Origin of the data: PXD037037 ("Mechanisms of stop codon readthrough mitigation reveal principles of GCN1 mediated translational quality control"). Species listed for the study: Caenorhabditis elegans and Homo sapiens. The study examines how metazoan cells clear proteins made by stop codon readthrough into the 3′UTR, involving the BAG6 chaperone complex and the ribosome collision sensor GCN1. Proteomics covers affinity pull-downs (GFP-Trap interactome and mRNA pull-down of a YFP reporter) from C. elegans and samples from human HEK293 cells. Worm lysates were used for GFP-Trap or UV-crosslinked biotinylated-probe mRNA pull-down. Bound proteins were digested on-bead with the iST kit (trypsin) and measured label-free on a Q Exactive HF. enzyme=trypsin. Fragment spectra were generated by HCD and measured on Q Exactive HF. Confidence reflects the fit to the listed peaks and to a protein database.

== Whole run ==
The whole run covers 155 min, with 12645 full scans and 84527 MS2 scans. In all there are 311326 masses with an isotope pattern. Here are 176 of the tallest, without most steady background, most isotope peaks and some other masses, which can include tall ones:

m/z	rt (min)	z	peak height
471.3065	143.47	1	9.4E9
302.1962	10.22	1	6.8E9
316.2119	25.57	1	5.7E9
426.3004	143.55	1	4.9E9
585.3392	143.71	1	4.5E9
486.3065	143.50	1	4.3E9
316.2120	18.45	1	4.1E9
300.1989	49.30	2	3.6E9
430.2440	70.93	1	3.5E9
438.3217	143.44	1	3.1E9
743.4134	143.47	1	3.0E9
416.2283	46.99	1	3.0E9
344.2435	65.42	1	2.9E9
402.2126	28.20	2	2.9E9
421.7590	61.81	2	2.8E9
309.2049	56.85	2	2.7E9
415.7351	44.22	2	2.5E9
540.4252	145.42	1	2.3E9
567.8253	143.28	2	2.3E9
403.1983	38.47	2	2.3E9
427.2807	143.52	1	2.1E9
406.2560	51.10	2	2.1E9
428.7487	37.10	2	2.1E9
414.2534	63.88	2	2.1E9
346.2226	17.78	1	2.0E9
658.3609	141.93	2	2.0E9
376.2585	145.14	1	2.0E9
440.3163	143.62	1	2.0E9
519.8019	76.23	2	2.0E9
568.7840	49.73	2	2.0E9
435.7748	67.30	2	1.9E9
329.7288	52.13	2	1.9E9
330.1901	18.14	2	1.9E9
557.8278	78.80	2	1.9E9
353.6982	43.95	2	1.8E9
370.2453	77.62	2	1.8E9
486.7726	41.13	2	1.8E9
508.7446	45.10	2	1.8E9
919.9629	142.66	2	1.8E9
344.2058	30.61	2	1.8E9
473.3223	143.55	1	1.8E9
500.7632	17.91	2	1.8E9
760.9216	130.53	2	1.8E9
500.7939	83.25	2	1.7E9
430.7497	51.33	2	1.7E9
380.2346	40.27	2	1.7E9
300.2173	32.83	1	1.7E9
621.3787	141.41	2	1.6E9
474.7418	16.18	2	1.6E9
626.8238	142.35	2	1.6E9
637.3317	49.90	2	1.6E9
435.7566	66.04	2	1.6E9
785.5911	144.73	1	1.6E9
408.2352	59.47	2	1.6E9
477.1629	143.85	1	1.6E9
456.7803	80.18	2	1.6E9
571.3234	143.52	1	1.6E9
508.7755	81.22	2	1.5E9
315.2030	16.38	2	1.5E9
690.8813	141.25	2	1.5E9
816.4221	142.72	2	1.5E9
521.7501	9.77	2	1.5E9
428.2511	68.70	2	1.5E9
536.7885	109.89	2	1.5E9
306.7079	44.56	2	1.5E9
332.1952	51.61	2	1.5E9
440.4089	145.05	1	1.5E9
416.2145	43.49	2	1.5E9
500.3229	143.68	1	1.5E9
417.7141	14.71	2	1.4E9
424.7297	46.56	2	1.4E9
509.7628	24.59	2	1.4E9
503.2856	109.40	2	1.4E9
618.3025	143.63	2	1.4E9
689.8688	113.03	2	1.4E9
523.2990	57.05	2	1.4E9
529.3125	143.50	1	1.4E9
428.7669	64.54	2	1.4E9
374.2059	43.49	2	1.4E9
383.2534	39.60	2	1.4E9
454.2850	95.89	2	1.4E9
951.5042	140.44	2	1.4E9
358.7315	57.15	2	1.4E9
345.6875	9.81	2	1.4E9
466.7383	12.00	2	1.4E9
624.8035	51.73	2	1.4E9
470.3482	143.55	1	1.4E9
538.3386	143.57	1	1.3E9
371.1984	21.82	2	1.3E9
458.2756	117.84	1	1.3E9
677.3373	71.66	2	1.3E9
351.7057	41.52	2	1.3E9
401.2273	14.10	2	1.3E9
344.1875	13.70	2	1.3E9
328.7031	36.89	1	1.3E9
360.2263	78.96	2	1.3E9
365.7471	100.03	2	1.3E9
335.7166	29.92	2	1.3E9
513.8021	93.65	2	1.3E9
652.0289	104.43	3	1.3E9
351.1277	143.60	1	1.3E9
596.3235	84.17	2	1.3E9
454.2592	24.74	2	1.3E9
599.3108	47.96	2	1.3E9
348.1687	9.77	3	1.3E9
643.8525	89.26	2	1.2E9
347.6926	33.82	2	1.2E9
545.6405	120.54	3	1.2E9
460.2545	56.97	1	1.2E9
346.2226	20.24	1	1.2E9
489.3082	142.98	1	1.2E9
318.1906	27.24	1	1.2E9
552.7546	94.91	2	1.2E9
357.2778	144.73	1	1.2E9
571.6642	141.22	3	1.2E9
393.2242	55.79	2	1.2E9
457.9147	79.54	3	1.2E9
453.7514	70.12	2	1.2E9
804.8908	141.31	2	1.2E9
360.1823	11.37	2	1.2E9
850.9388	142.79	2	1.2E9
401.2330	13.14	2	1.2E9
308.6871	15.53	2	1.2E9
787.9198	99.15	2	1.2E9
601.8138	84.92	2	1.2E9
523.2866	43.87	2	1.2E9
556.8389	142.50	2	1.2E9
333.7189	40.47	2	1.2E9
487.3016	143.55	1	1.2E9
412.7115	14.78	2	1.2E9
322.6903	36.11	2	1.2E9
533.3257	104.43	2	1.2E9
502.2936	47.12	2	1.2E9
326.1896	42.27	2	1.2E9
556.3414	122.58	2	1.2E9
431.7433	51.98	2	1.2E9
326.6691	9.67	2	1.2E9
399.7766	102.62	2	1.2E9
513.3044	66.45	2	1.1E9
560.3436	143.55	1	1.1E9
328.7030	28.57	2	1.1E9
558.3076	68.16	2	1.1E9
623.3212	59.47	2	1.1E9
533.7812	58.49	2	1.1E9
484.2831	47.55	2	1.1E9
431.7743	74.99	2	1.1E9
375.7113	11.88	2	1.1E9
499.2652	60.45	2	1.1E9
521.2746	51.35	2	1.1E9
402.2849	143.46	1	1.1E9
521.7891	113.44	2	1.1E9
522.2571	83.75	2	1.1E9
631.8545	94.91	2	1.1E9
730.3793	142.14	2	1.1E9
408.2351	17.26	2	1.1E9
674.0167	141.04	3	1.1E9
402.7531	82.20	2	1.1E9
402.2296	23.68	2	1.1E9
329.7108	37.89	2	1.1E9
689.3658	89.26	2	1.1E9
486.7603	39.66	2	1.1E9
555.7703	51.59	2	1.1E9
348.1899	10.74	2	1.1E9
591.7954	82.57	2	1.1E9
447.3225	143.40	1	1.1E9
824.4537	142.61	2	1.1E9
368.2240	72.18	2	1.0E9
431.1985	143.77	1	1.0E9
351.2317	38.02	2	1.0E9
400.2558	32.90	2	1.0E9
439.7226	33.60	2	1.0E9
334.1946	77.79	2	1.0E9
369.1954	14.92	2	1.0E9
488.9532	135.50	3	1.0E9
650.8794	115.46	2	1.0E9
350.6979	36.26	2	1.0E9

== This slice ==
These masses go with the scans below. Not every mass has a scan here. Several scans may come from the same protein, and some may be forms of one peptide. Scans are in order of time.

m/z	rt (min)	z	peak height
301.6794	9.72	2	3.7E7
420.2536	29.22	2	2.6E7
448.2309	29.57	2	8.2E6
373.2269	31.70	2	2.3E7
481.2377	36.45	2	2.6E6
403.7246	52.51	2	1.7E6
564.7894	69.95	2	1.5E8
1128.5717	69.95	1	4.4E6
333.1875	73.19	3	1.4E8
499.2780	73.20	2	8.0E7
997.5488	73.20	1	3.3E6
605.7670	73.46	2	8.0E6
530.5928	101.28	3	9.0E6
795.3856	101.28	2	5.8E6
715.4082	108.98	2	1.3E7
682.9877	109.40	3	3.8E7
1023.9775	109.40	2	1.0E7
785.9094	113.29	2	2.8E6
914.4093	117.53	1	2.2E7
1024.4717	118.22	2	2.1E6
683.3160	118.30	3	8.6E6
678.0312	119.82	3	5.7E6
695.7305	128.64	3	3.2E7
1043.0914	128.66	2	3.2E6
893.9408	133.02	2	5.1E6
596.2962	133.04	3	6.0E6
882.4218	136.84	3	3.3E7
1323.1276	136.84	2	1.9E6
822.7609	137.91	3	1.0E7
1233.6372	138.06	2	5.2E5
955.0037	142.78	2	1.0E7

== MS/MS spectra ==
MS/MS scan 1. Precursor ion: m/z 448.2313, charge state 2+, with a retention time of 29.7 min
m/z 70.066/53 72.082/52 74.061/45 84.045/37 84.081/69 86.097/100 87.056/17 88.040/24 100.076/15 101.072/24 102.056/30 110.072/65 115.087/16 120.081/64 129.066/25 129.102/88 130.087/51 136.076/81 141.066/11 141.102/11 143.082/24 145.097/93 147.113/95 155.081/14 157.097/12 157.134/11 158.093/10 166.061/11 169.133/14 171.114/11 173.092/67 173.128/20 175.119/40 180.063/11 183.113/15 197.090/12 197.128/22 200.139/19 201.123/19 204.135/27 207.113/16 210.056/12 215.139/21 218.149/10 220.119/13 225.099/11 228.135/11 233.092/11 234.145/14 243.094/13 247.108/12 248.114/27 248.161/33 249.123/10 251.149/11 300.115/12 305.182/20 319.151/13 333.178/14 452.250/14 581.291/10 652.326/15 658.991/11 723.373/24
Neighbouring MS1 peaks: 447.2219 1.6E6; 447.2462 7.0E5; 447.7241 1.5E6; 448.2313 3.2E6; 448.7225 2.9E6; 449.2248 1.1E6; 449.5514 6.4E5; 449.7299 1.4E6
Ranked matches:
- TAAAEFTGK: near certain, 99%
Source protein: Phosphoenolpyruvate carboxykinase [GTP] (pck-2, O02286)
Ion assignments: 74.06: a1, 84.05: Imm-E-H2O, 84.08: Imm-K-NH3, 102.06: Imm-E, 120.08: Imm-F, 129.10: y1-H2O, 130.09: y1-NH3, 145.10: a2, 147.11: y1, 155.08: b2-H2O, 173.09: b2, 204.14: y2, 305.18: y3, 452.25: y4, 581.29: y5, 652.33: y6, 723.37: y7

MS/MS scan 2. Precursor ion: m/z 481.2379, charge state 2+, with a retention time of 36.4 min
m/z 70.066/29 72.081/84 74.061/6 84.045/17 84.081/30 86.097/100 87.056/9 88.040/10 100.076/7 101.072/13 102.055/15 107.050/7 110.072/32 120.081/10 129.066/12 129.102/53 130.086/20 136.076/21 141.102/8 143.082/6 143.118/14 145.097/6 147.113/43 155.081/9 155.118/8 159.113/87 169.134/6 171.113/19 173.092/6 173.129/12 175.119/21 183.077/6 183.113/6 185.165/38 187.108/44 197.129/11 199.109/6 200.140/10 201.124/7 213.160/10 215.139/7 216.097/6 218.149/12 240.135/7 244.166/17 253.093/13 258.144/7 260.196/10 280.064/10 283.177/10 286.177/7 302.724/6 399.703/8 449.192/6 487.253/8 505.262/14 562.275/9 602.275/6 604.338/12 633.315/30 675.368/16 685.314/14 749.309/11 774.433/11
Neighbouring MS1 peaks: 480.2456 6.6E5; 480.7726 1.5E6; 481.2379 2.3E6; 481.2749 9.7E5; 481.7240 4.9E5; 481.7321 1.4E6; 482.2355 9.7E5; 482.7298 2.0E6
Ranked matches:
- VLM(ox)DENPK: near certain, 99%
Source protein: Isocitrate dehydrogenase [NAD] subunit, mitochondrial (idhg-2, Q95YD8)
Ion assignments: 70.07: Imm-P, 72.08: Imm-V, 84.05: Imm-E-H2O, 84.08: Imm-K-NH3, 86.10: Imm-L/I, 87.06: Imm-N, 88.04: Imm-D, 102.06: Imm-E, 129.10: y1-H2O, 130.09: y1-NH3, 147.11: y1, 185.17: a2, 213.16: b2, 244.17: y2, 487.25: y4, 602.28: y5, 685.31: y6-CH4SO, 749.31: y6

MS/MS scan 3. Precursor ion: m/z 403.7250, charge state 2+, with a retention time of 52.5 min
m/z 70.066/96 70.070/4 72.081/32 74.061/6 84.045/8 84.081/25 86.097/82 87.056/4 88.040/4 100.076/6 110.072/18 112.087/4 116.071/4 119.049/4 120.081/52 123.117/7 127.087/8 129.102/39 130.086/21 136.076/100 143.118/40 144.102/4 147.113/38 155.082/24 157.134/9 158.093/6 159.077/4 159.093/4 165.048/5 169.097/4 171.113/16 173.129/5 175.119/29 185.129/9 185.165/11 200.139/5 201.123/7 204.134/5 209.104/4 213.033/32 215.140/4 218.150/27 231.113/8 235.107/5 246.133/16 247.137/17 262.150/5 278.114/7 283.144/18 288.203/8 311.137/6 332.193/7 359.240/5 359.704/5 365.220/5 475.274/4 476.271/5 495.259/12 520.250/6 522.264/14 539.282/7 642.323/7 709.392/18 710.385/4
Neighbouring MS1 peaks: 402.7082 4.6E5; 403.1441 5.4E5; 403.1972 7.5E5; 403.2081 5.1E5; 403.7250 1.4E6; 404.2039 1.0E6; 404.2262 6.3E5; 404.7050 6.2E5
Ranked matches:
- PGLSSFAK: near certain, 99%
Source protein: Nucleoside-diphosphatase uda-1 (uda-1, Q9XU84)
Ion assignments: 70.07: Imm-P, 84.08: Imm-K-NH3, 86.10: Imm-L/I, 120.08: Imm-F, 127.09: a2, 129.10: y1-H2O, 130.09: y1-NH3, 143.12: int(GL-CO), 147.11: y1, 155.08: b2, 171.11: int(GL), 200.14: y2-H2O, 201.12: y2-NH3, 218.15: y2, 235.11: int(SF), 365.22: y3, 539.28: y5, 642.32: b7-H2O, 709.39: y7

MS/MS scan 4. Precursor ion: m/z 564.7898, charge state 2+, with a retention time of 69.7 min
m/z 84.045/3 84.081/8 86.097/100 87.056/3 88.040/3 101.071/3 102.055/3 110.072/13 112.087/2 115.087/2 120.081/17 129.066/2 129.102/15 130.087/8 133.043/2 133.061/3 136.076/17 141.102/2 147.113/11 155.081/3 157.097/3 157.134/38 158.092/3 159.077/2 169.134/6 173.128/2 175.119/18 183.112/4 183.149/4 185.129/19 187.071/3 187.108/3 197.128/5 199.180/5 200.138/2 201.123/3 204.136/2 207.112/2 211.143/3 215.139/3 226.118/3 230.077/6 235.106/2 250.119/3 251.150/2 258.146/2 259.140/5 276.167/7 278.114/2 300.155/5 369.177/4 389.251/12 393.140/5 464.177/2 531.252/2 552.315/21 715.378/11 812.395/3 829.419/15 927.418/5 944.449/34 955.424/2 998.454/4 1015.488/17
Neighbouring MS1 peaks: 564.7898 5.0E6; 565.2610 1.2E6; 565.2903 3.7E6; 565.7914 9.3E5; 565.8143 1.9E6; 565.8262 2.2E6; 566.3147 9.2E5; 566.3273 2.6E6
Ranked matches:
- LADNYYLTR: near certain, 99%
Source protein: NADH dehydrogenase [ubiquinone] 1 alpha subcomplex subunit 7 (ndua-7, O02267)
Ion assignments: 86.10: Imm-L/I, 87.06: Imm-N, 88.04: Imm-D, 112.09: Imm-R-NH3, 136.08: Imm-Y, 157.13: a2, 158.09: y1-NH3, 159.08: int(AD-CO), 175.12: y1, 185.13: b2, 187.07: int(AD), 197.13: int(LT-H2O), 215.14: int(LT), 230.08: int(DN), 250.12: int(NY-CO), 259.14: y2-NH3, 276.17: y2, 278.11: int(NY), 300.16: b3, 389.25: y3, 393.14: int(DNY), 464.18: int(ADNY), 552.32: y4, 715.38: y5, 812.40: y6-NH3, 829.42: y6, 927.42: y7-NH3, 944.45: y7, 998.45: y8-NH3, 1015.49: y8

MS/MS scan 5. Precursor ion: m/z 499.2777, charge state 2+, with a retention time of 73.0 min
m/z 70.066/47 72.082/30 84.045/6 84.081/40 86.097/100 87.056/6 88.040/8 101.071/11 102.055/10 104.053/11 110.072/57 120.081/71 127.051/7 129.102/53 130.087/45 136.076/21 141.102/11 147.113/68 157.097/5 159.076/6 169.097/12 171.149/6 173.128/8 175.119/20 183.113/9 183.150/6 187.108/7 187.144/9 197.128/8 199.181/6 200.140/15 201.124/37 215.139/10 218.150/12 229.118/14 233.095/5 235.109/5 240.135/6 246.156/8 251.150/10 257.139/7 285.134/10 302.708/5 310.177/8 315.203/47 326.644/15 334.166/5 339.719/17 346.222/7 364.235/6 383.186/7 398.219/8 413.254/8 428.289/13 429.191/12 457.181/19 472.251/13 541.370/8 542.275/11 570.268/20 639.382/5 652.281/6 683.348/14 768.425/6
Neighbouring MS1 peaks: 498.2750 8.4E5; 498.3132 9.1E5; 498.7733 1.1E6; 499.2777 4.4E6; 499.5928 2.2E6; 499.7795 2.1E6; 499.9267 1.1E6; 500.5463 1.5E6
Ranked matches:
- GDFHLLPAK: near certain, 99%
Source protein: Phosphoenolpyruvate carboxykinase [GTP] (pck-2, O02286)
Ion assignments: 70.07: Imm-P, 84.08: Imm-K-NH3, 86.10: Imm-L/I, 88.04: Imm-D, 110.07: Imm-H, 120.08: Imm-F, 129.10: y1-H2O, 130.09: y1-NH3, 141.10: int(PA-CO), 147.11: y1, 169.10: int(PA), 200.14: y2-H2O, 201.12: y2-NH3, 218.15: y2, 251.15: int(HL), 257.14: int(FH-CO), 285.13: int(FH), 315.20: y3, 339.72: y6++, 364.24: int(HLL), 398.22: int(FHL), 413.25: y7++, 428.29: y4, 429.19: a4, 457.18: b4, 541.37: y5, 542.28: a5, 570.27: b5, 683.35: b6

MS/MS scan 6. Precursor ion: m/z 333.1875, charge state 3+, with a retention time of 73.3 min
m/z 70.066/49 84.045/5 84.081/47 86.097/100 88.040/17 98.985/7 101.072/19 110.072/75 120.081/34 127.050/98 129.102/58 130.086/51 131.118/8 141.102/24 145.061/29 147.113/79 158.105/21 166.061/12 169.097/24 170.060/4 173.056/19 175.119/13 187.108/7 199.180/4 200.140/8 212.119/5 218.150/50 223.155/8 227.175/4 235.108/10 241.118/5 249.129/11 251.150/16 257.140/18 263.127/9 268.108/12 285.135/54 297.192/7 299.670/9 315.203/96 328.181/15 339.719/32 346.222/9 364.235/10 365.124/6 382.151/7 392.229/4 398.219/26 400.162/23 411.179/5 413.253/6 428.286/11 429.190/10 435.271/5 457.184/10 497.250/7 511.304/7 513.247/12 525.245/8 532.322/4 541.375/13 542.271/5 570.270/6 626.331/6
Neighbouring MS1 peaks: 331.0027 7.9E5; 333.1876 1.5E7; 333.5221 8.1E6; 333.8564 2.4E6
Same neutral mass as scan 5, at another charge and at about the same time. Shared peaks include scan 5's b5, y1, y2, y3, y4, y5, y6++ and y7++.
Ranked matches:
- GDFHLLPAK: near certain, 99%
Source protein: Phosphoenolpyruvate carboxykinase [GTP] (pck-2, O02286)
Ion assignments: 70.07: Imm-P, 84.08: Imm-K-NH3, 86.10: Imm-L/I, 88.04: Imm-D, 110.07: Imm-H, 120.08: Imm-F, 129.10: y1-H2O, 130.09: y1-NH3, 141.10: int(PA-CO), 145.06: a2, 147.11: y1, 158.11: y3++, 169.10: int(PA), 173.06: b2, 199.18: int(LL-CO), 200.14: y2-H2O, 218.15: y2, 223.16: int(HL-CO), 227.18: int(LL), 251.15: int(HL), 257.14: int(FH-CO), 285.14: int(FH), 297.19: y3-H2O, 315.20: y3, 339.72: y6++, 364.24: int(HLL), 398.22: int(FHL), 400.16: int(DFH), 413.25: y7++, 428.29: y4, 429.19: a4, 457.18: b4, 511.30: int(FHLL), 513.25: int(DFHL), 541.38: y5, 542.27: a5, 570.27: b5

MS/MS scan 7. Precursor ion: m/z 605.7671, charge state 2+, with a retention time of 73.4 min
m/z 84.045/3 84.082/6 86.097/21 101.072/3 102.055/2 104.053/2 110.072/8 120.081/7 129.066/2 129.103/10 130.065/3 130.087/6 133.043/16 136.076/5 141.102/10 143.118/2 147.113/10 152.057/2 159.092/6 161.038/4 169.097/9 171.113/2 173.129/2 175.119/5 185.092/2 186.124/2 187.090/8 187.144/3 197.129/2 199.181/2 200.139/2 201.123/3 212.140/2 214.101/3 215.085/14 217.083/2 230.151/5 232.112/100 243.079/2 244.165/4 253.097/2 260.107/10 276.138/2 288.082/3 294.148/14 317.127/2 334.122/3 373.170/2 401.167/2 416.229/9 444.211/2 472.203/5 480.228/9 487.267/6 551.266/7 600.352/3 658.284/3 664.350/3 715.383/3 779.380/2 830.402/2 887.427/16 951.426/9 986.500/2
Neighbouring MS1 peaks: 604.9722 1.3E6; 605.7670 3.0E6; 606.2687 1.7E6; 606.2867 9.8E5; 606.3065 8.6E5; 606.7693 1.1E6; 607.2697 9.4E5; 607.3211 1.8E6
Ranked matches:
- C(cam)VGDDIAWM(ox)K: near certain, 99%
Source protein: Phosphoenolpyruvate carboxykinase [GTP] (pck-2, O02286)
Ion assignments: 84.08: Imm-K-NH3, 86.10: Imm-L/I, 104.05: Imm-M, 129.10: y1-H2O, 130.09: y1-NH3, 133.04: a1, 147.11: y1, 159.09: Imm-W, 230.15: y2-CH4SO, 232.11: a2, 260.11: b2, 276.14: y2-H2O, 288.08: int(GDD), 294.15: y2, 317.13: b3, 334.12: int(WM(ox)), 401.17: int(GDDI), 416.23: y3-CH4SO, 480.23: y3, 487.27: y4-CH4SO, 551.27: y4, 600.35: y5-CH4SO, 664.35: y5, 715.38: y6-CH4SO, 779.38: y6, 830.40: y7-CH4SO, 887.43: y8-CH4SO, 951.43: y8, 986.50: y9-CH4SO

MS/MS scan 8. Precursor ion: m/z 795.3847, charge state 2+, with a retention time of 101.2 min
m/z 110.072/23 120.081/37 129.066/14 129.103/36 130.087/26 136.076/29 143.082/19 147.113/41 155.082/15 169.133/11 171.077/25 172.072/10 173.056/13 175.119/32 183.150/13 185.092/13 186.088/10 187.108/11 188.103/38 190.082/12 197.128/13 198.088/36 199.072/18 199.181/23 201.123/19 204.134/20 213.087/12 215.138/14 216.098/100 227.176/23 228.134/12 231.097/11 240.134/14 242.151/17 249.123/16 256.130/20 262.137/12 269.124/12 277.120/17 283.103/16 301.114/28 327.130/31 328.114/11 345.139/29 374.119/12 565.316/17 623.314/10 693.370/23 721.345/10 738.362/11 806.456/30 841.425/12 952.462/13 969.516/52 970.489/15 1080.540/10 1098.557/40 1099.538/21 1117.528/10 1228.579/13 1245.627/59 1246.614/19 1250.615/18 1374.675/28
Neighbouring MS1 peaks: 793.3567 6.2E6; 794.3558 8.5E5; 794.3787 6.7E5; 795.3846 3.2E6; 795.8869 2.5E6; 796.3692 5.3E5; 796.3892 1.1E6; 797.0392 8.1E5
Ranked matches:
- NTEFEYLQRFDK: near certain, 99%
Source protein: NADH dehydrogenase [ubiquinone] 1 alpha subcomplex subunit 7 (ndua-7, O02267)
Ion assignments: 120.08: Imm-F, 129.10: y1-H2O, 130.09: y1-NH3, 136.08: Imm-Y, 147.11: y1, 188.10: a2, 198.09: b2-H2O, 199.07: b2-NH3, 213.09: int(TE-H2O), 216.10: b2, 231.10: int(TE), 242.15: int(LQ), 249.12: int(EF-CO), 262.14: y2, 277.12: int(EF), 327.13: b3-H2O, 328.11: b3-NH3, 345.14: b3, 565.32: y4, 623.31: y9++, 693.37: y5, 738.36: y11++, 806.46: y6, 969.52: y7, 1080.54: y8-H2O, 1098.56: y8, 1245.63: y9, 1374.68: y10

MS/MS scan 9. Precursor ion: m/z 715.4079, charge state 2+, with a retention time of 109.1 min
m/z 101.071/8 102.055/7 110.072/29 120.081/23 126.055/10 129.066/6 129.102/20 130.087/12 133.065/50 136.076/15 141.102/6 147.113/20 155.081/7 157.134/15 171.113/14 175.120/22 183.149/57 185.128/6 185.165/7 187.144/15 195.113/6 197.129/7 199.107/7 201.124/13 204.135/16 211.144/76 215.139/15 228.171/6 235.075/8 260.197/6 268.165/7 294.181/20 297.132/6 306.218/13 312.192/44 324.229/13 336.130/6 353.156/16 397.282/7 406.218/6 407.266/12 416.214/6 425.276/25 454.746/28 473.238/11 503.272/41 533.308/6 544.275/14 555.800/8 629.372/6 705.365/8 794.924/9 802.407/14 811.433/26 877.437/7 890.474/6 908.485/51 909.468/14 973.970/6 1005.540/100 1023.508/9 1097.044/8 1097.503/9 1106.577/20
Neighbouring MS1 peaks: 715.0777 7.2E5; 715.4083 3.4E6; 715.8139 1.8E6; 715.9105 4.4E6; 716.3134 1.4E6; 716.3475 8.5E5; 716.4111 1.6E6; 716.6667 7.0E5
Ranked matches:
- LPITPPPGIAGPDGK: near certain, 99%
Source protein: NADH dehydrogenase [ubiquinone] 1 alpha subcomplex subunit 7 (ndua-7, O02267)
Ion assignments: 101.07: int(AG-CO), 129.07: int(AG), 129.10: y1-H2O, 130.09: y1-NH3, 147.11: y1, 155.08: int(PG), 157.13: int(IA-CO), 171.11: int(GI), 183.15: a2, 185.13: int(IA), 187.14: int(IT-CO), 195.11: int(PP), 197.13: int(IT-H2O), 199.11: int(TP), 204.14: y2, 211.14: b2, 215.14: int(IT), 268.17: int(PGI), 294.18: int(PIT-H2O), 306.22: b3-H2O, 312.19: int(PIT), 324.23: b3, 397.28: a4, 406.22: y9++, 407.27: b4-H2O, 416.21: y4, 425.28: b4, 454.75: y10++, 473.24: y5, 503.27: y11++, 533.31: int(PPPGIA), 544.28: y6, 811.43: y9, 890.47: y10-H2O, 908.49: y10, 1005.54: y11, 1106.58: y12

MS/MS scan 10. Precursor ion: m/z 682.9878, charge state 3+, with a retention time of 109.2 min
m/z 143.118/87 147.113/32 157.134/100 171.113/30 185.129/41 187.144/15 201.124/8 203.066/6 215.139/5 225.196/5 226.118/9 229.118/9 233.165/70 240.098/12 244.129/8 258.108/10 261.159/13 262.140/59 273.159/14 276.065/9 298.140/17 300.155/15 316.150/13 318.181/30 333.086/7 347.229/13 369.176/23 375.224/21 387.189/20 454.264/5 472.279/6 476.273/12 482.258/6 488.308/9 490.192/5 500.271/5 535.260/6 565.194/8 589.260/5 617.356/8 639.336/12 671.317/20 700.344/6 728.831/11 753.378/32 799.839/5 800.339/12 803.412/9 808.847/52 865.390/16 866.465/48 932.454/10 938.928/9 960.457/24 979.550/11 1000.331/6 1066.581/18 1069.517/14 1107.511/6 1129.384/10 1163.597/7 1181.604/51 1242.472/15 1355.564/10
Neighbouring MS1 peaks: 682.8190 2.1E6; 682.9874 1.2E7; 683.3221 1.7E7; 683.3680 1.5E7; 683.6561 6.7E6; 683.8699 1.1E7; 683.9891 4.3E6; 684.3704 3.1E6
Ranked matches:
- GIFIC(cam)DGSQHEADELIDK: near certain, 99%
Source protein: Phosphoenolpyruvate carboxykinase [GTP] (pck-2, O02286)
Ion assignments: 143.12: a2, 147.11: y1, 171.11: b2, 244.13: y2-H2O, 262.14: y2, 318.18: b3, 333.09: int(C(cam)DG), 375.22: y3, 488.31: y4, 535.26: y9++, 617.36: y5, 671.32: y12++, 728.83: y13++, 799.84: y14-H2O++, 800.34: y14-NH3++, 803.41: y7, 808.85: y14++, 865.39: y15++, 932.45: y8, 938.93: y16++, 1069.52: y9

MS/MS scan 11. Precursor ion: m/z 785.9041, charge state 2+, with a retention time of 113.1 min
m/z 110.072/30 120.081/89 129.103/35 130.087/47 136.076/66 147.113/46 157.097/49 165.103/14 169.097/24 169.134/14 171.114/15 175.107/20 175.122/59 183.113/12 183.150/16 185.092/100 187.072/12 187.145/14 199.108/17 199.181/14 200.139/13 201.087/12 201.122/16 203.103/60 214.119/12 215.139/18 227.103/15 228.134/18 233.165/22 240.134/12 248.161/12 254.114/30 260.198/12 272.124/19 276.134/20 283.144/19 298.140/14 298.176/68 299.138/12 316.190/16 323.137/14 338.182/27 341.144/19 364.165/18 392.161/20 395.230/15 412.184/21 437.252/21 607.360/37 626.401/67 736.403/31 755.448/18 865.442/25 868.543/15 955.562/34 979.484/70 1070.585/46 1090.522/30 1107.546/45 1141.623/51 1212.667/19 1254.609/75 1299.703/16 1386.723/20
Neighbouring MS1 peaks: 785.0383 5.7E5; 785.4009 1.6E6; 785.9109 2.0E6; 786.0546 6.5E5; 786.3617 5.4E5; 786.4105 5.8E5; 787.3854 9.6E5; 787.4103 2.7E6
Ranked matches:
- SPSSAADSLEPLLQR: very likely, 90%
Source protein: Nucleoside-diphosphatase uda-1 (uda-1, Q9XU84)
Ion assignments: 157.10: a2, 175.12: y1, 185.09: b2, 254.11: b3-H2O, 272.12: b3, 341.14: b4-H2O, 412.18: b5-H2O, 626.40: y5, 755.45: y6, 955.56: y8, 1070.59: y9, 1141.62: y10, 1212.67: y11, 1299.70: y12, 1386.72: y13
Probably mixed in: TTIFQNEEGLVYR (2+), giving 203.10: b2, 316.19: b3, 338.18: y2, 437.25: y3, 607.36: y5, 736.40: y6, 865.44: y7, 979.48: y8, 1107.55: y9, 1254.61: y10

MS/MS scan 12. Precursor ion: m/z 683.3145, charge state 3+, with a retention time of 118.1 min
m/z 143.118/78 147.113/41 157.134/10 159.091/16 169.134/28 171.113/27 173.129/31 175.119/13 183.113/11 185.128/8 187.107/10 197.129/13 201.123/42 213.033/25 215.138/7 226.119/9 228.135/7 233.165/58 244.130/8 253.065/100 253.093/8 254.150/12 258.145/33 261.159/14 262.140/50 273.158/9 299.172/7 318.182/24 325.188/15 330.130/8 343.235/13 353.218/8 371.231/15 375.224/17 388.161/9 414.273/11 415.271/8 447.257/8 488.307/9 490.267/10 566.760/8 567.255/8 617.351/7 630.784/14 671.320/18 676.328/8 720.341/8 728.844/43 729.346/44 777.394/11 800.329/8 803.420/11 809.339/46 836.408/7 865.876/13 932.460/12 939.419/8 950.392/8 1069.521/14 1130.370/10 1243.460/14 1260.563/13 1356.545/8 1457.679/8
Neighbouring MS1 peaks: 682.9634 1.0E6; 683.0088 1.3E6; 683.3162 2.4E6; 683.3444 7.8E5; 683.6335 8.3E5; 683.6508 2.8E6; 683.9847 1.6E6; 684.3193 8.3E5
Compared with scan 10, this peptide measures about 0.98 Da heavier. The peaks in common include scan 10's y1, y2, y3, y4, y5, y7, y8 and y9. Shifted by that mass, divided by the ion's charge: that scan's y14++ to 809.34, y15++ to 865.88, y16++ to 939.42.
Ranked matches:
- GIFIC(cam)DGSQ(deam)HEADELIDK: likely, 65%
Source protein: Phosphoenolpyruvate carboxykinase [GTP] (pck-2, O02286), if the peptide is right
Ion assignments: 143.12: a2, 147.11: y1, 171.11: b2, 244.13: y2-H2O, 262.14: y2, 318.18: b3, 375.22: y3, 488.31: y4, 617.35: y5, 800.33: y14-H2O++, 803.42: y7, 809.34: y14++, 865.88: y15++, 932.46: y8, 939.42: y16++, 1069.52: y9

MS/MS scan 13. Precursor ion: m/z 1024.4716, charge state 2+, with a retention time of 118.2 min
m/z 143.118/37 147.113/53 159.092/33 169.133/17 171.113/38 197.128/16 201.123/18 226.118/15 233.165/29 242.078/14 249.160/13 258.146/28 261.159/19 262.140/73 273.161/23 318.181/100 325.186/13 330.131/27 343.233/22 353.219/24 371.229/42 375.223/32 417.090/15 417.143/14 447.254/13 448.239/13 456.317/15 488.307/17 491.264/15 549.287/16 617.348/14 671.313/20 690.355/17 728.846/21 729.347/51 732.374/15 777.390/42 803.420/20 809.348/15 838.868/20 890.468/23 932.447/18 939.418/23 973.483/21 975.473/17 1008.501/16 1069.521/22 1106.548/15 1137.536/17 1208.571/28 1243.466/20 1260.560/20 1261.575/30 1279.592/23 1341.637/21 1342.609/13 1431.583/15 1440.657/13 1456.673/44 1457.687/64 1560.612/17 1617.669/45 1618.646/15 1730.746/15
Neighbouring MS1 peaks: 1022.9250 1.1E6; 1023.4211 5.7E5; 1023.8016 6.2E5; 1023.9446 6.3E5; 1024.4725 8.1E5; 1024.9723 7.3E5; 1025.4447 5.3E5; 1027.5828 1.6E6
Compared with scan 10, this peptide measures about 0.99 Da heavier. The peaks in common include scan 10's y1, y2, y3, y4, y5, y7, y8 and y9. Moved by the same mass, divided by the ion's charge: that scan's y14++ to 809.35, y16++ to 939.42.
Ranked matches:
- GIFIC(cam)DGSQ(deam)HEADELIDK: very likely, 95%
Source protein: Phosphoenolpyruvate carboxykinase [GTP] (pck-2, O02286)
Ion assignments: 143.12: a2, 147.11: y1, 171.11: b2, 262.14: y2, 318.18: b3, 375.22: y3, 488.31: y4, 617.35: y5, 732.37: y6, 803.42: y7, 809.35: y14++, 932.45: y8, 939.42: y16++, 1069.52: y9, 1342.61: y12, 1431.58: b13, 1560.61: b14, 1617.67: y14, 1730.75: y15

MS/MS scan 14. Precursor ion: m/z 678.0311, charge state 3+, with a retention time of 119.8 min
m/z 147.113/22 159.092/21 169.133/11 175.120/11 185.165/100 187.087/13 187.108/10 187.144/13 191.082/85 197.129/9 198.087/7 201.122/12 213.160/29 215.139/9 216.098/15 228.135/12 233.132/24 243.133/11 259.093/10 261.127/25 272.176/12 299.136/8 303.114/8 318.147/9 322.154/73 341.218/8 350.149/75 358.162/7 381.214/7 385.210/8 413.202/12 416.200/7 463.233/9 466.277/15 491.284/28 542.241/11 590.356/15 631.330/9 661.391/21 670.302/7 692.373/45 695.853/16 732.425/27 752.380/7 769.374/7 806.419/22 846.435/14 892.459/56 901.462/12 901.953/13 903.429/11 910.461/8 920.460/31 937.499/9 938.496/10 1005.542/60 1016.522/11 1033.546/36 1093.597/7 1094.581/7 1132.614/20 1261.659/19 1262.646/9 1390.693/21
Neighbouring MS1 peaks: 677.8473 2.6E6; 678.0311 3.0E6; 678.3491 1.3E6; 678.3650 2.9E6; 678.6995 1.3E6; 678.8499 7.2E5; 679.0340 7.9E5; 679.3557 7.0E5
Ranked matches:
- LVQSTIEEVLNNPEYRK: near certain, 99%
Source protein: glucuronosyltransferase (ugt-19, Q9TYY5)
Ion assignments: 147.11: y1, 185.17: a2, 213.16: b2, 341.22: b3, 358.16: int(EEV), 466.28: y3, 631.33: y10++, 692.37: y5, 695.85: y11++, 806.42: y6, 846.44: y14++, 901.46: y15-H2O++, 901.95: y15-NH3++, 903.43: y7-NH3, 910.46: y15++, 920.46: y7, 1016.52: y8-NH3, 1033.55: y8, 1132.61: y9, 1261.66: y10, 1390.69: y11
Probably mixed in: YWLC(cam)AAVGSSIK (2+), giving 350.15: b2, 463.23: b3, 491.28: y5, 590.36: y6, 661.39: y7, 732.43: y8, 892.46: y9, 1005.54: y10

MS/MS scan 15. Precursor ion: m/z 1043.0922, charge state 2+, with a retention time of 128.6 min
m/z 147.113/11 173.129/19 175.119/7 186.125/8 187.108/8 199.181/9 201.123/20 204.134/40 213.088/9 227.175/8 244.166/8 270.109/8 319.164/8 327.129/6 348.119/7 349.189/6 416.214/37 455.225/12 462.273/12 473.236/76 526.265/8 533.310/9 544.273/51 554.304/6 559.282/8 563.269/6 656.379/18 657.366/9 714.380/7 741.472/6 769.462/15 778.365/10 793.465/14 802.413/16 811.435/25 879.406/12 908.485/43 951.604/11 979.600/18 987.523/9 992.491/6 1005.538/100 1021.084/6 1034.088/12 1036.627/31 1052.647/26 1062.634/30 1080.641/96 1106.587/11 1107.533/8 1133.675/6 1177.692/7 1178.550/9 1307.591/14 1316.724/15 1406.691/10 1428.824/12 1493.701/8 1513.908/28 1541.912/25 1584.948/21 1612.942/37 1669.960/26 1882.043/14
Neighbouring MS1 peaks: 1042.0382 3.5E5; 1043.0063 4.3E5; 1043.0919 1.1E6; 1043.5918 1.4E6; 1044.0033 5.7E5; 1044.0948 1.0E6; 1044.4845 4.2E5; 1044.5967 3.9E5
Relative to scan 9, this peptide measures about 655.37 Da heavier. Shared peaks include scan 9's y2, y4, y5, y6, y9, y10, y11 and y12. Shifted by that mass: scan 9's b3 to 979.60 (b9 here), b4 to 1080.64 (b10 here).
Ranked matches:
- LLASDRLPITPPPGIAGPDGK: near certain, 99%
Source protein: NADH dehydrogenase [ubiquinone] 1 alpha subcomplex subunit 7 (ndua-7, O02267)
Ion assignments: 147.11: y1, 186.13: y2-H2O, 187.11: y2-NH3, 199.18: a2, 204.13: y2, 213.09: int(PD), 227.18: b2, 270.11: int(GPD), 319.16: y3, 327.13: int(GPDG), 349.19: int(PPPG), 416.21: y4, 455.23: y5-H2O, 462.27: int(PPPGI), 473.24: y5, 526.27: y6-H2O, 533.31: int(PPPGIA), 544.27: y6, 656.38: b6, 657.37: y7, 714.38: y8, 769.46: b7, 793.47: y16++, 811.44: y9, 908.49: y10, 951.60: a9, 979.60: b9, 987.52: y11-H2O, 1005.54: y11, 1034.09: p-H2O++, 1052.65: a10, 1062.63: b10-H2O, 1080.64: b10, 1106.59: y12, 1177.69: b11, 1316.72: y14, 1428.82: b14, 1513.91: a15, 1541.91: b15, 1584.95: a16, 1612.94: b16, 1669.96: b17, 1882.04: b19
Probably mixed in: SILDYSVEADITSQEATDK (2+), giving 201.12: b2, 563.27: y5, 778.37: y7, 879.41: y8, 992.49: y9, 1178.55: y11, 1307.59: y12, 1493.70: y14

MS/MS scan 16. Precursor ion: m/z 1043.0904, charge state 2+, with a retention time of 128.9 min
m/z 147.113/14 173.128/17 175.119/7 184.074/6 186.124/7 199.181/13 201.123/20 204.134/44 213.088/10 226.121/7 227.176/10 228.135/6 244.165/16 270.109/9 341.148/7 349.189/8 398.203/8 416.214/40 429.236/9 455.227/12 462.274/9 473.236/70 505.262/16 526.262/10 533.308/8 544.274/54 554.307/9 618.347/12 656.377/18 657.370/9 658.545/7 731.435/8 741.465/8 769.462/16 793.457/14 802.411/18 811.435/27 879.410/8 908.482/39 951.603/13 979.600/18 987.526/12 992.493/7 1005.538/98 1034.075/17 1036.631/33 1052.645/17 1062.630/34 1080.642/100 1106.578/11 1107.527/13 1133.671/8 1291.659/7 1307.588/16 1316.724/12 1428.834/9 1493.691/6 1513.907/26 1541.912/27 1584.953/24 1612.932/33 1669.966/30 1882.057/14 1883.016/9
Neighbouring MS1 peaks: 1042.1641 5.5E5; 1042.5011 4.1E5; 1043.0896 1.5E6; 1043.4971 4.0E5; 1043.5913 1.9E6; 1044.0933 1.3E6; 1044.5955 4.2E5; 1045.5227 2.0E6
Same precursor as scan 15 and at about the same time. Shared peaks include that scan's y5, y6, y9, y10, y11, y12, y14 and y16++.
Ranked matches:
- LLASDRLPITPPPGIAGPDGK: near certain, 99%
Source protein: NADH dehydrogenase [ubiquinone] 1 alpha subcomplex subunit 7 (ndua-7, O02267)
Ion assignments: 147.11: y1, 186.12: y2-H2O, 199.18: a2, 204.13: y2, 213.09: int(PD), 226.12: int(AGP), 227.18: b2, 270.11: int(GPD), 341.15: int(AGPD), 349.19: int(PPPG), 398.20: y4-H2O, 416.21: y4, 455.23: y5-H2O, 462.27: int(PPPGI), 473.24: y5, 526.26: y6-H2O, 533.31: int(PPPGIA), 544.27: y6, 656.38: b6, 741.47: a7, 769.46: b7, 793.46: y16++, 811.44: y9, 908.48: y10, 951.60: a9, 979.60: b9, 987.53: y11-H2O, 1005.54: y11, 1034.08: p-H2O++, 1052.65: a10, 1062.63: b10-H2O, 1080.64: b10, 1106.58: y12, 1316.72: y14, 1428.83: b14, 1513.91: a15, 1541.91: b15, 1584.95: a16, 1612.93: b16, 1669.97: b17, 1882.06: b19
Probably mixed in: SILDYSVEADITSQEATDK (2+), giving 201.12: b2, 429.24: b4, 879.41: y8, 992.49: y9, 1493.69: y14

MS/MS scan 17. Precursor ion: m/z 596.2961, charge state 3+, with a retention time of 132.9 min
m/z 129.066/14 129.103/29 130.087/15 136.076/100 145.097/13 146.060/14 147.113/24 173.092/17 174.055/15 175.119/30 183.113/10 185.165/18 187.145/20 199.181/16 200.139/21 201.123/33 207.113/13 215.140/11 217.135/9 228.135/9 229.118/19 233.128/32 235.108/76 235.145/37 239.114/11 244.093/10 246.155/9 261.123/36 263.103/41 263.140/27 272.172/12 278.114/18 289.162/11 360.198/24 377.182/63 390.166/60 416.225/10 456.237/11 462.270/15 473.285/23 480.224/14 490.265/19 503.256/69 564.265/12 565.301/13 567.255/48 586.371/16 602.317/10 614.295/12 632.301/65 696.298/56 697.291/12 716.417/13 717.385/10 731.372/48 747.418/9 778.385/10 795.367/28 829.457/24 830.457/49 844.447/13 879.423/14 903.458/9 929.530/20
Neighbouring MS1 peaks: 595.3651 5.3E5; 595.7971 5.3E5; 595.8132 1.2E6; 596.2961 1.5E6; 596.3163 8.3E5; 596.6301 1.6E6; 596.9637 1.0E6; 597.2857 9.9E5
Ranked matches:
- VYNIPYEIVESSM(ox)AR: near certain, 99%
Source protein: CaDmium Responsive (cdr-6, G5EET3)
Ion assignments: 136.08: Imm-Y, 175.12: y1, 235.15: a2, 246.16: y2, 263.14: b2, 377.18: b3, 390.17: int(PYE), 416.23: y4-CH4SO, 462.27: a4, 480.22: y4, 490.27: b4, 503.26: y5-CH4SO, 567.26: y5, 602.32: int(PYEIV), 632.30: y6-CH4SO, 696.30: y6, 731.37: y7-CH4SO, 795.37: y7, 844.45: y8-CH4SO, 879.42: b7
Probably mixed in: DFVNELIAGGR (2+), giving 263.10: b2, 289.16: y3, 360.20: y4, 473.29: y5, 586.37: y6, 829.46: y8

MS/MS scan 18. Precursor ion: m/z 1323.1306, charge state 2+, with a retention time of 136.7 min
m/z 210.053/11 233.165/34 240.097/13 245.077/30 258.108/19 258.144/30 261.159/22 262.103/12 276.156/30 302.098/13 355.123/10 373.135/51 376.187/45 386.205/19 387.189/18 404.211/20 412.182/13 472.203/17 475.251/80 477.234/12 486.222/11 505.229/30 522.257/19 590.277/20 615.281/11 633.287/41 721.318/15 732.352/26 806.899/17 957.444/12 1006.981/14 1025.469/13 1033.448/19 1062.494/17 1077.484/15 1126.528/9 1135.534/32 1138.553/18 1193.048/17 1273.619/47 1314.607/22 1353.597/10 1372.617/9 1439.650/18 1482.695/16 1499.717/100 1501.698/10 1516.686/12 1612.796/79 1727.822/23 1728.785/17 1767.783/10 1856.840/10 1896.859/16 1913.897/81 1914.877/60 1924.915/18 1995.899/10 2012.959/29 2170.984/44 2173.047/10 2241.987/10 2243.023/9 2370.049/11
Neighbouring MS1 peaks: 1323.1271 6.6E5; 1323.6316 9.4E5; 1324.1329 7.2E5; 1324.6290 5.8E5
Ranked matches:
- FLDEQVGEDLPEPVRAEMDAQEK: near certain, 99%
Source protein: Phosphoenolpyruvate carboxykinase [GTP] (pck-2, O02286)
Ion assignments: 233.17: a2, 240.10: int(EQ-H2O), 245.08: int(DE), 258.11: int(EQ), 258.14: y2-H2O, 261.16: b2, 276.16: y2, 302.10: int(GED), 355.12: int(DEQ-H2O), 373.14: int(DEQ), 376.19: b3, 386.21: y3-H2O, 387.19: y3-NH3, 404.21: y3, 472.20: int(DEQV), 475.25: y4, 477.23: a4, 486.22: int(LDEQ), 505.23: b4, 590.28: y5, 615.28: b5-H2O, 633.29: b5, 721.32: y6, 732.35: b6, 806.90: y14++, 957.44: y17++, 1006.98: y18++, 1033.45: b9, 1062.49: y19-NH3++, 1077.48: y9, 1126.53: y20-H2O++, 1135.53: y20++, 1193.05: y21++, 1273.62: y11, 1314.61: p-NH3++, 1372.62: b12, 1482.70: y13-NH3, 1499.72: y13, 1612.80: y14, 1727.82: y15, 1856.84: y16, 1896.86: y17-NH3, 1913.90: y17, 1924.92: b17, 2012.96: y18, 2170.98: b19

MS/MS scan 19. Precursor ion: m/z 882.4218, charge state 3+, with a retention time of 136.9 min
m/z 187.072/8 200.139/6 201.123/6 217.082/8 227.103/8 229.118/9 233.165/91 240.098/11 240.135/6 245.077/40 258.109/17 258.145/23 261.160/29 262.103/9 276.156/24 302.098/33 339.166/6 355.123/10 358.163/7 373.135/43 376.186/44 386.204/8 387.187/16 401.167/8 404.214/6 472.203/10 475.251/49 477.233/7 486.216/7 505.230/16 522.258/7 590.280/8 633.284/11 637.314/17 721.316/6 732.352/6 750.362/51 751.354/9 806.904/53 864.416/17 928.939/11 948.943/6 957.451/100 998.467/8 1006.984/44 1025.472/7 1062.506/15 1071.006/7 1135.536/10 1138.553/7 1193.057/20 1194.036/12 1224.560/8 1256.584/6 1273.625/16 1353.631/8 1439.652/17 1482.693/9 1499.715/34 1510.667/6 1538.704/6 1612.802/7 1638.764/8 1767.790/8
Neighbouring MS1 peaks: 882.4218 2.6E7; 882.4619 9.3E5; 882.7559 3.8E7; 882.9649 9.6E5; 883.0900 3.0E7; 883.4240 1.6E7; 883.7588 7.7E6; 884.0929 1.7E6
The same neutral mass as scan 18, at another charge and at about the same time. Recurring here: that scan's y11, y13, y14, y14++, y17++, y18++, y20++ and y21++.
Ranked matches:
- FLDEQVGEDLPEPVRAEMDAQEK: near certain, 99%
Source protein: Phosphoenolpyruvate carboxykinase [GTP] (pck-2, O02286)
Ion assignments: 187.07: int(GE), 201.12: int(LD-CO), 217.08: int(DE-CO), 227.10: int(PE), 229.12: int(LD), 233.17: a2, 240.10: int(EQ-H2O), 245.08: int(DE), 258.11: int(EQ), 258.15: y2-H2O, 261.16: b2, 276.16: y2, 302.10: int(GED), 355.12: int(DEQ-H2O), 358.16: int(LDE), 373.14: int(DEQ), 376.19: b3, 386.20: y3-H2O, 387.19: y3-NH3, 401.17: int(VGED), 404.21: y3, 472.20: int(DEQV), 475.25: y4, 477.23: a4, 486.22: int(LDEQ), 505.23: b4, 590.28: y5, 633.28: b5, 637.31: y11++, 721.32: y6, 732.35: b6, 750.36: y13++, 806.90: y14++, 864.42: y15++, 928.94: y16++, 948.94: y17-NH3++, 957.45: y17++, 998.47: y18-NH3++, 1006.98: y18++, 1062.51: y19-NH3++, 1071.01: y19++, 1135.54: y20++, 1193.06: y21++, 1256.58: y11-NH3, 1273.63: y11, 1482.69: y13-NH3, 1499.72: y13, 1612.80: y14

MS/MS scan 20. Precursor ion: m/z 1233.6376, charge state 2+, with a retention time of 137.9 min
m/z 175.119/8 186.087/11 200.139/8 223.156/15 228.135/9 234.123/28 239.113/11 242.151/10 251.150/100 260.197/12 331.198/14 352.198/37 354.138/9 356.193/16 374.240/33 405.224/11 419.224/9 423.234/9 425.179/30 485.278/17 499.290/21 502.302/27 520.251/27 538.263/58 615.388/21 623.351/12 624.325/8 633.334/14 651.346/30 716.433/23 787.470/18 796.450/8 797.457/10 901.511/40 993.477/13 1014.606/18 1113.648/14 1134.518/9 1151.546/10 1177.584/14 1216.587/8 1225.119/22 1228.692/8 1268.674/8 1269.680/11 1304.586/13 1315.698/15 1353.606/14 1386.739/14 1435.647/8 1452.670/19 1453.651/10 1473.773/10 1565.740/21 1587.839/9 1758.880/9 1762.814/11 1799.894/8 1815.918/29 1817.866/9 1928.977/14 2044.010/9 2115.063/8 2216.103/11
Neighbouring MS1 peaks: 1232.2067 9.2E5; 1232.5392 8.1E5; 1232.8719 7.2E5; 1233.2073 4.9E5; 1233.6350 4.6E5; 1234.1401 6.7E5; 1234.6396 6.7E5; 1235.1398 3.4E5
Ranked matches:
- IHTADIGGNNSASDVINATLQNIK: near certain, 99%
Source protein: Isocitrate dehydrogenase [NAD] subunit, mitochondrial (idhg-2, Q95YD8)
Ion assignments: 186.09: int(NA), 200.14: int(IN-CO), 223.16: a2, 228.14: int(IN), 239.11: int(HT), 242.15: int(LQ), 251.15: b2, 260.20: y2, 352.20: b3, 356.19: int(LQN), 374.24: y3, 405.22: b4-H2O, 423.23: b4, 425.18: int(HTAD), 485.28: y4-NH3, 502.30: y4, 520.25: b5-H2O, 538.26: b5, 615.39: y5, 623.35: a6, 633.33: b6-H2O, 651.35: b6, 716.43: y6, 787.47: y7, 901.51: y8, 993.48: b10, 1014.61: y9, 1113.65: y10, 1134.52: b12-NH3, 1151.55: b12, 1225.12: p-NH3++, 1228.69: y11, 1353.61: b14, 1386.74: y13, 1435.65: b15-NH3, 1452.67: b15, 1473.77: y14, 1565.74: b16, 1587.84: y15, 1758.88: y17, 1815.92: y18, 1928.98: y19, 2044.01: y20, 2115.06: y21, 2216.10: y22

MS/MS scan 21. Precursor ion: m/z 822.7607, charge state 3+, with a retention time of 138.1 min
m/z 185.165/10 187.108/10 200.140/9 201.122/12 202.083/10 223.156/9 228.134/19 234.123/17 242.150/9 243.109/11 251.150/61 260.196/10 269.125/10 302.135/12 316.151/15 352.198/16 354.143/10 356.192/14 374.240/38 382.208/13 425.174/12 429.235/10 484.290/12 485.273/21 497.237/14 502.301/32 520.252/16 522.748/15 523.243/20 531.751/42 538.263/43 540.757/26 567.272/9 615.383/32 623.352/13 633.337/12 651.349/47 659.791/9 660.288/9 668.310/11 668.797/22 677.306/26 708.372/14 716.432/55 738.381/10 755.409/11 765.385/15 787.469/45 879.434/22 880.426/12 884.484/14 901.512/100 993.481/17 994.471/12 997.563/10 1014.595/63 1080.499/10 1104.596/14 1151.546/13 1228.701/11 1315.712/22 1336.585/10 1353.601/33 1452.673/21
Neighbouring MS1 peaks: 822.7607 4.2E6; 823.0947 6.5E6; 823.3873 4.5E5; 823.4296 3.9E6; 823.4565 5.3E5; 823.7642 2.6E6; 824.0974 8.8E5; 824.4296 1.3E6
Same neutral mass as scan 20, at another charge and at about the same time. The peaks in common include scan 20's y3, y4, y5, y6, y7, y8, y9 and y11.
Ranked matches:
- IHTADIGGNNSASDVINATLQNIK: near certain, 99%
Source protein: Isocitrate dehydrogenase [NAD] subunit, mitochondrial (idhg-2, Q95YD8)
Ion assignments: 200.14: int(IN-CO), 202.08: int(NS), 223.16: a2, 228.13: int(IN), 242.15: int(LQ), 243.11: int(QN), 251.15: b2, 260.20: y2, 302.14: int(SDV), 352.20: b3, 356.19: int(LQN), 374.24: y3, 484.29: y4-H2O, 485.27: y4-NH3, 497.24: b10++, 502.30: y4, 520.25: b5-H2O, 531.75: b11-H2O++, 538.26: b5, 540.76: b11++, 567.27: b12-H2O++, 615.38: y5, 623.35: a6, 633.34: b6-H2O, 651.35: b6, 668.31: b14-H2O++, 668.80: b14-NH3++, 677.31: b14++, 708.37: b7, 716.43: y6, 765.39: b8, 787.47: y7, 879.43: b9, 884.48: y8-NH3, 901.51: y8, 993.48: b10, 997.56: y9-NH3, 1014.60: y9, 1080.50: b11, 1151.55: b12, 1228.70: y11, 1315.71: y12, 1336.59: b14-NH3, 1353.60: b14, 1452.67: b15

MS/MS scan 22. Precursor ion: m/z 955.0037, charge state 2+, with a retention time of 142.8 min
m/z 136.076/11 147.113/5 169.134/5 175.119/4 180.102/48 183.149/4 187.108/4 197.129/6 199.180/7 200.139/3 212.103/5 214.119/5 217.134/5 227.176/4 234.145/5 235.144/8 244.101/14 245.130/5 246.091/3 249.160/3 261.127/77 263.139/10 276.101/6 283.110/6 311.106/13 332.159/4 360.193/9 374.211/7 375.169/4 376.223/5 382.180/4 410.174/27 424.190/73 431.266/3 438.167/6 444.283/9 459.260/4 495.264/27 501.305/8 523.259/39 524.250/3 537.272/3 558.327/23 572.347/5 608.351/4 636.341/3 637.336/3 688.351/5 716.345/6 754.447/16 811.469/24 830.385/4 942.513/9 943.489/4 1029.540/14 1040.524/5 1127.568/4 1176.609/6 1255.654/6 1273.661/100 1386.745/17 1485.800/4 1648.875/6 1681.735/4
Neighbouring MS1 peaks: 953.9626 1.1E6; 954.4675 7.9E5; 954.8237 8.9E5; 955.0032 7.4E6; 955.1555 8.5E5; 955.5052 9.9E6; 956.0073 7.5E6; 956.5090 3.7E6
Ranked matches:
- IM(ox)YVIPFSMGPVGGPLSK: near certain, 99%
Source protein: Phosphoenolpyruvate carboxykinase [GTP] (pck-2, O02286)
Ion assignments: 136.08: Imm-Y, 147.11: y1, 197.13: b2-CH4SO, 212.10: int(GGP), 214.12: int(VGG), 217.13: int(PF-CO), 234.15: y2, 235.14: int(YV-CO), 245.13: int(PF), 261.13: b2, 263.14: int(YV), 276.10: int(SMG), 283.11: int(M(ox)Y-CO), 311.11: int(M(ox)Y), 332.16: int(PFS), 360.19: b3-CH4SO, 376.22: int(YVI), 410.17: int(M(ox)YV), 424.19: b3, 444.28: y4, 459.26: b4-CH4SO, 495.26: a4, 501.31: y5, 523.26: b4, 558.33: y6, 572.35: b5-CH4SO, 608.35: a5, 636.34: b5, 637.34: y13++, 754.45: y8, 811.47: y9, 942.51: y10, 1029.54: y11, 1176.61: y12, 1255.65: y13-H2O, 1273.66: y13, 1386.75: y14, 1485.80: y15, 1648.88: y16

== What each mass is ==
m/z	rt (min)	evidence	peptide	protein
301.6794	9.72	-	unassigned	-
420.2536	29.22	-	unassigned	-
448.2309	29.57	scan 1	TAAAEFTGK	pck-2
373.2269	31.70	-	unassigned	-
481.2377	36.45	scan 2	VLM(ox)DENPK	idhg-2
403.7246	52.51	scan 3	PGLSSFAK	uda-1
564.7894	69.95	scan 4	LADNYYLTR	ndua-7
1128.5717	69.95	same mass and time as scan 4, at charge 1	LADNYYLTR	ndua-7
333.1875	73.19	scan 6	GDFHLLPAK	pck-2
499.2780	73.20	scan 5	GDFHLLPAK	pck-2
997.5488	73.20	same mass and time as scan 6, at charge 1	GDFHLLPAK	pck-2
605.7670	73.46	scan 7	C(cam)VGDDIAWM(ox)K	pck-2
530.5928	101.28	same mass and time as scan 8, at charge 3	NTEFEYLQRFDK	ndua-7
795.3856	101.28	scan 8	NTEFEYLQRFDK	ndua-7
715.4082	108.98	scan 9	LPITPPPGIAGPDGK	ndua-7
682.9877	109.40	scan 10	GIFIC(cam)DGSQHEADELIDK	pck-2
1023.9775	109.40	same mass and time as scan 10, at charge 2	GIFIC(cam)DGSQHEADELIDK	pck-2
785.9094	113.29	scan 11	SPSSAADSLEPLLQR	uda-1
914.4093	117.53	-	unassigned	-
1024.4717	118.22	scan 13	GIFIC(cam)DGSQ(deam)HEADELIDK	pck-2
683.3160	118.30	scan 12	GIFIC(cam)DGSQ(deam)HEADELIDK (uncertain)	pck-2, if the peptide is right
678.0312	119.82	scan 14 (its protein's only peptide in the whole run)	LVQSTIEEVLNNPEYRK	ugt-19 (rests on one peptide)
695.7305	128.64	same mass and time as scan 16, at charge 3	LLASDRLPITPPPGIAGPDGK	ndua-7
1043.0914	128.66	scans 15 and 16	LLASDRLPITPPPGIAGPDGK	ndua-7
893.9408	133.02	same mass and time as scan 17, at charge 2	VYNIPYEIVESSM(ox)AR	cdr-6
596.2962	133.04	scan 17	VYNIPYEIVESSM(ox)AR	cdr-6
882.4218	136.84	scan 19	FLDEQVGEDLPEPVRAEMDAQEK	pck-2
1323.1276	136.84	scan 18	FLDEQVGEDLPEPVRAEMDAQEK	pck-2
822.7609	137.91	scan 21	IHTADIGGNNSASDVINATLQNIK	idhg-2
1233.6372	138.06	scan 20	IHTADIGGNNSASDVINATLQNIK	idhg-2
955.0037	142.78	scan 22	IM(ox)YVIPFSMGPVGGPLSK	pck-2

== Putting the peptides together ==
- Scans 1, 5, 6, 7, 10, 13, 18, 19 and 22: 6 peptides of Phosphoenolpyruvate carboxykinase [GTP] (pck-2, O02286). These scans cover residues 48-56, 72-89, 169-186, 338-347, 497-505 and 627-649 of its 654 residues. Scan 12 may belong here too.
- Scans 2, 20 and 21: 2 peptides of Isocitrate dehydrogenase [NAD] subunit, mitochondrial (idhg-2, Q95YD8). These scans cover residues 341-372 of its 373 residues.
- Scans 3 and 11: 2 peptides of Nucleoside-diphosphatase uda-1 (uda-1, Q9XU84). These scans cover residues 86-108 of its 479 residues.
- Scans 4, 8, 9, 15 and 16: 4 peptides of NADH dehydrogenase [ubiquinone] 1 alpha subcomplex subunit 7 (ndua-7, O02267). These scans cover residues 27-47, 80-88 and 152-163 of its 168 residues.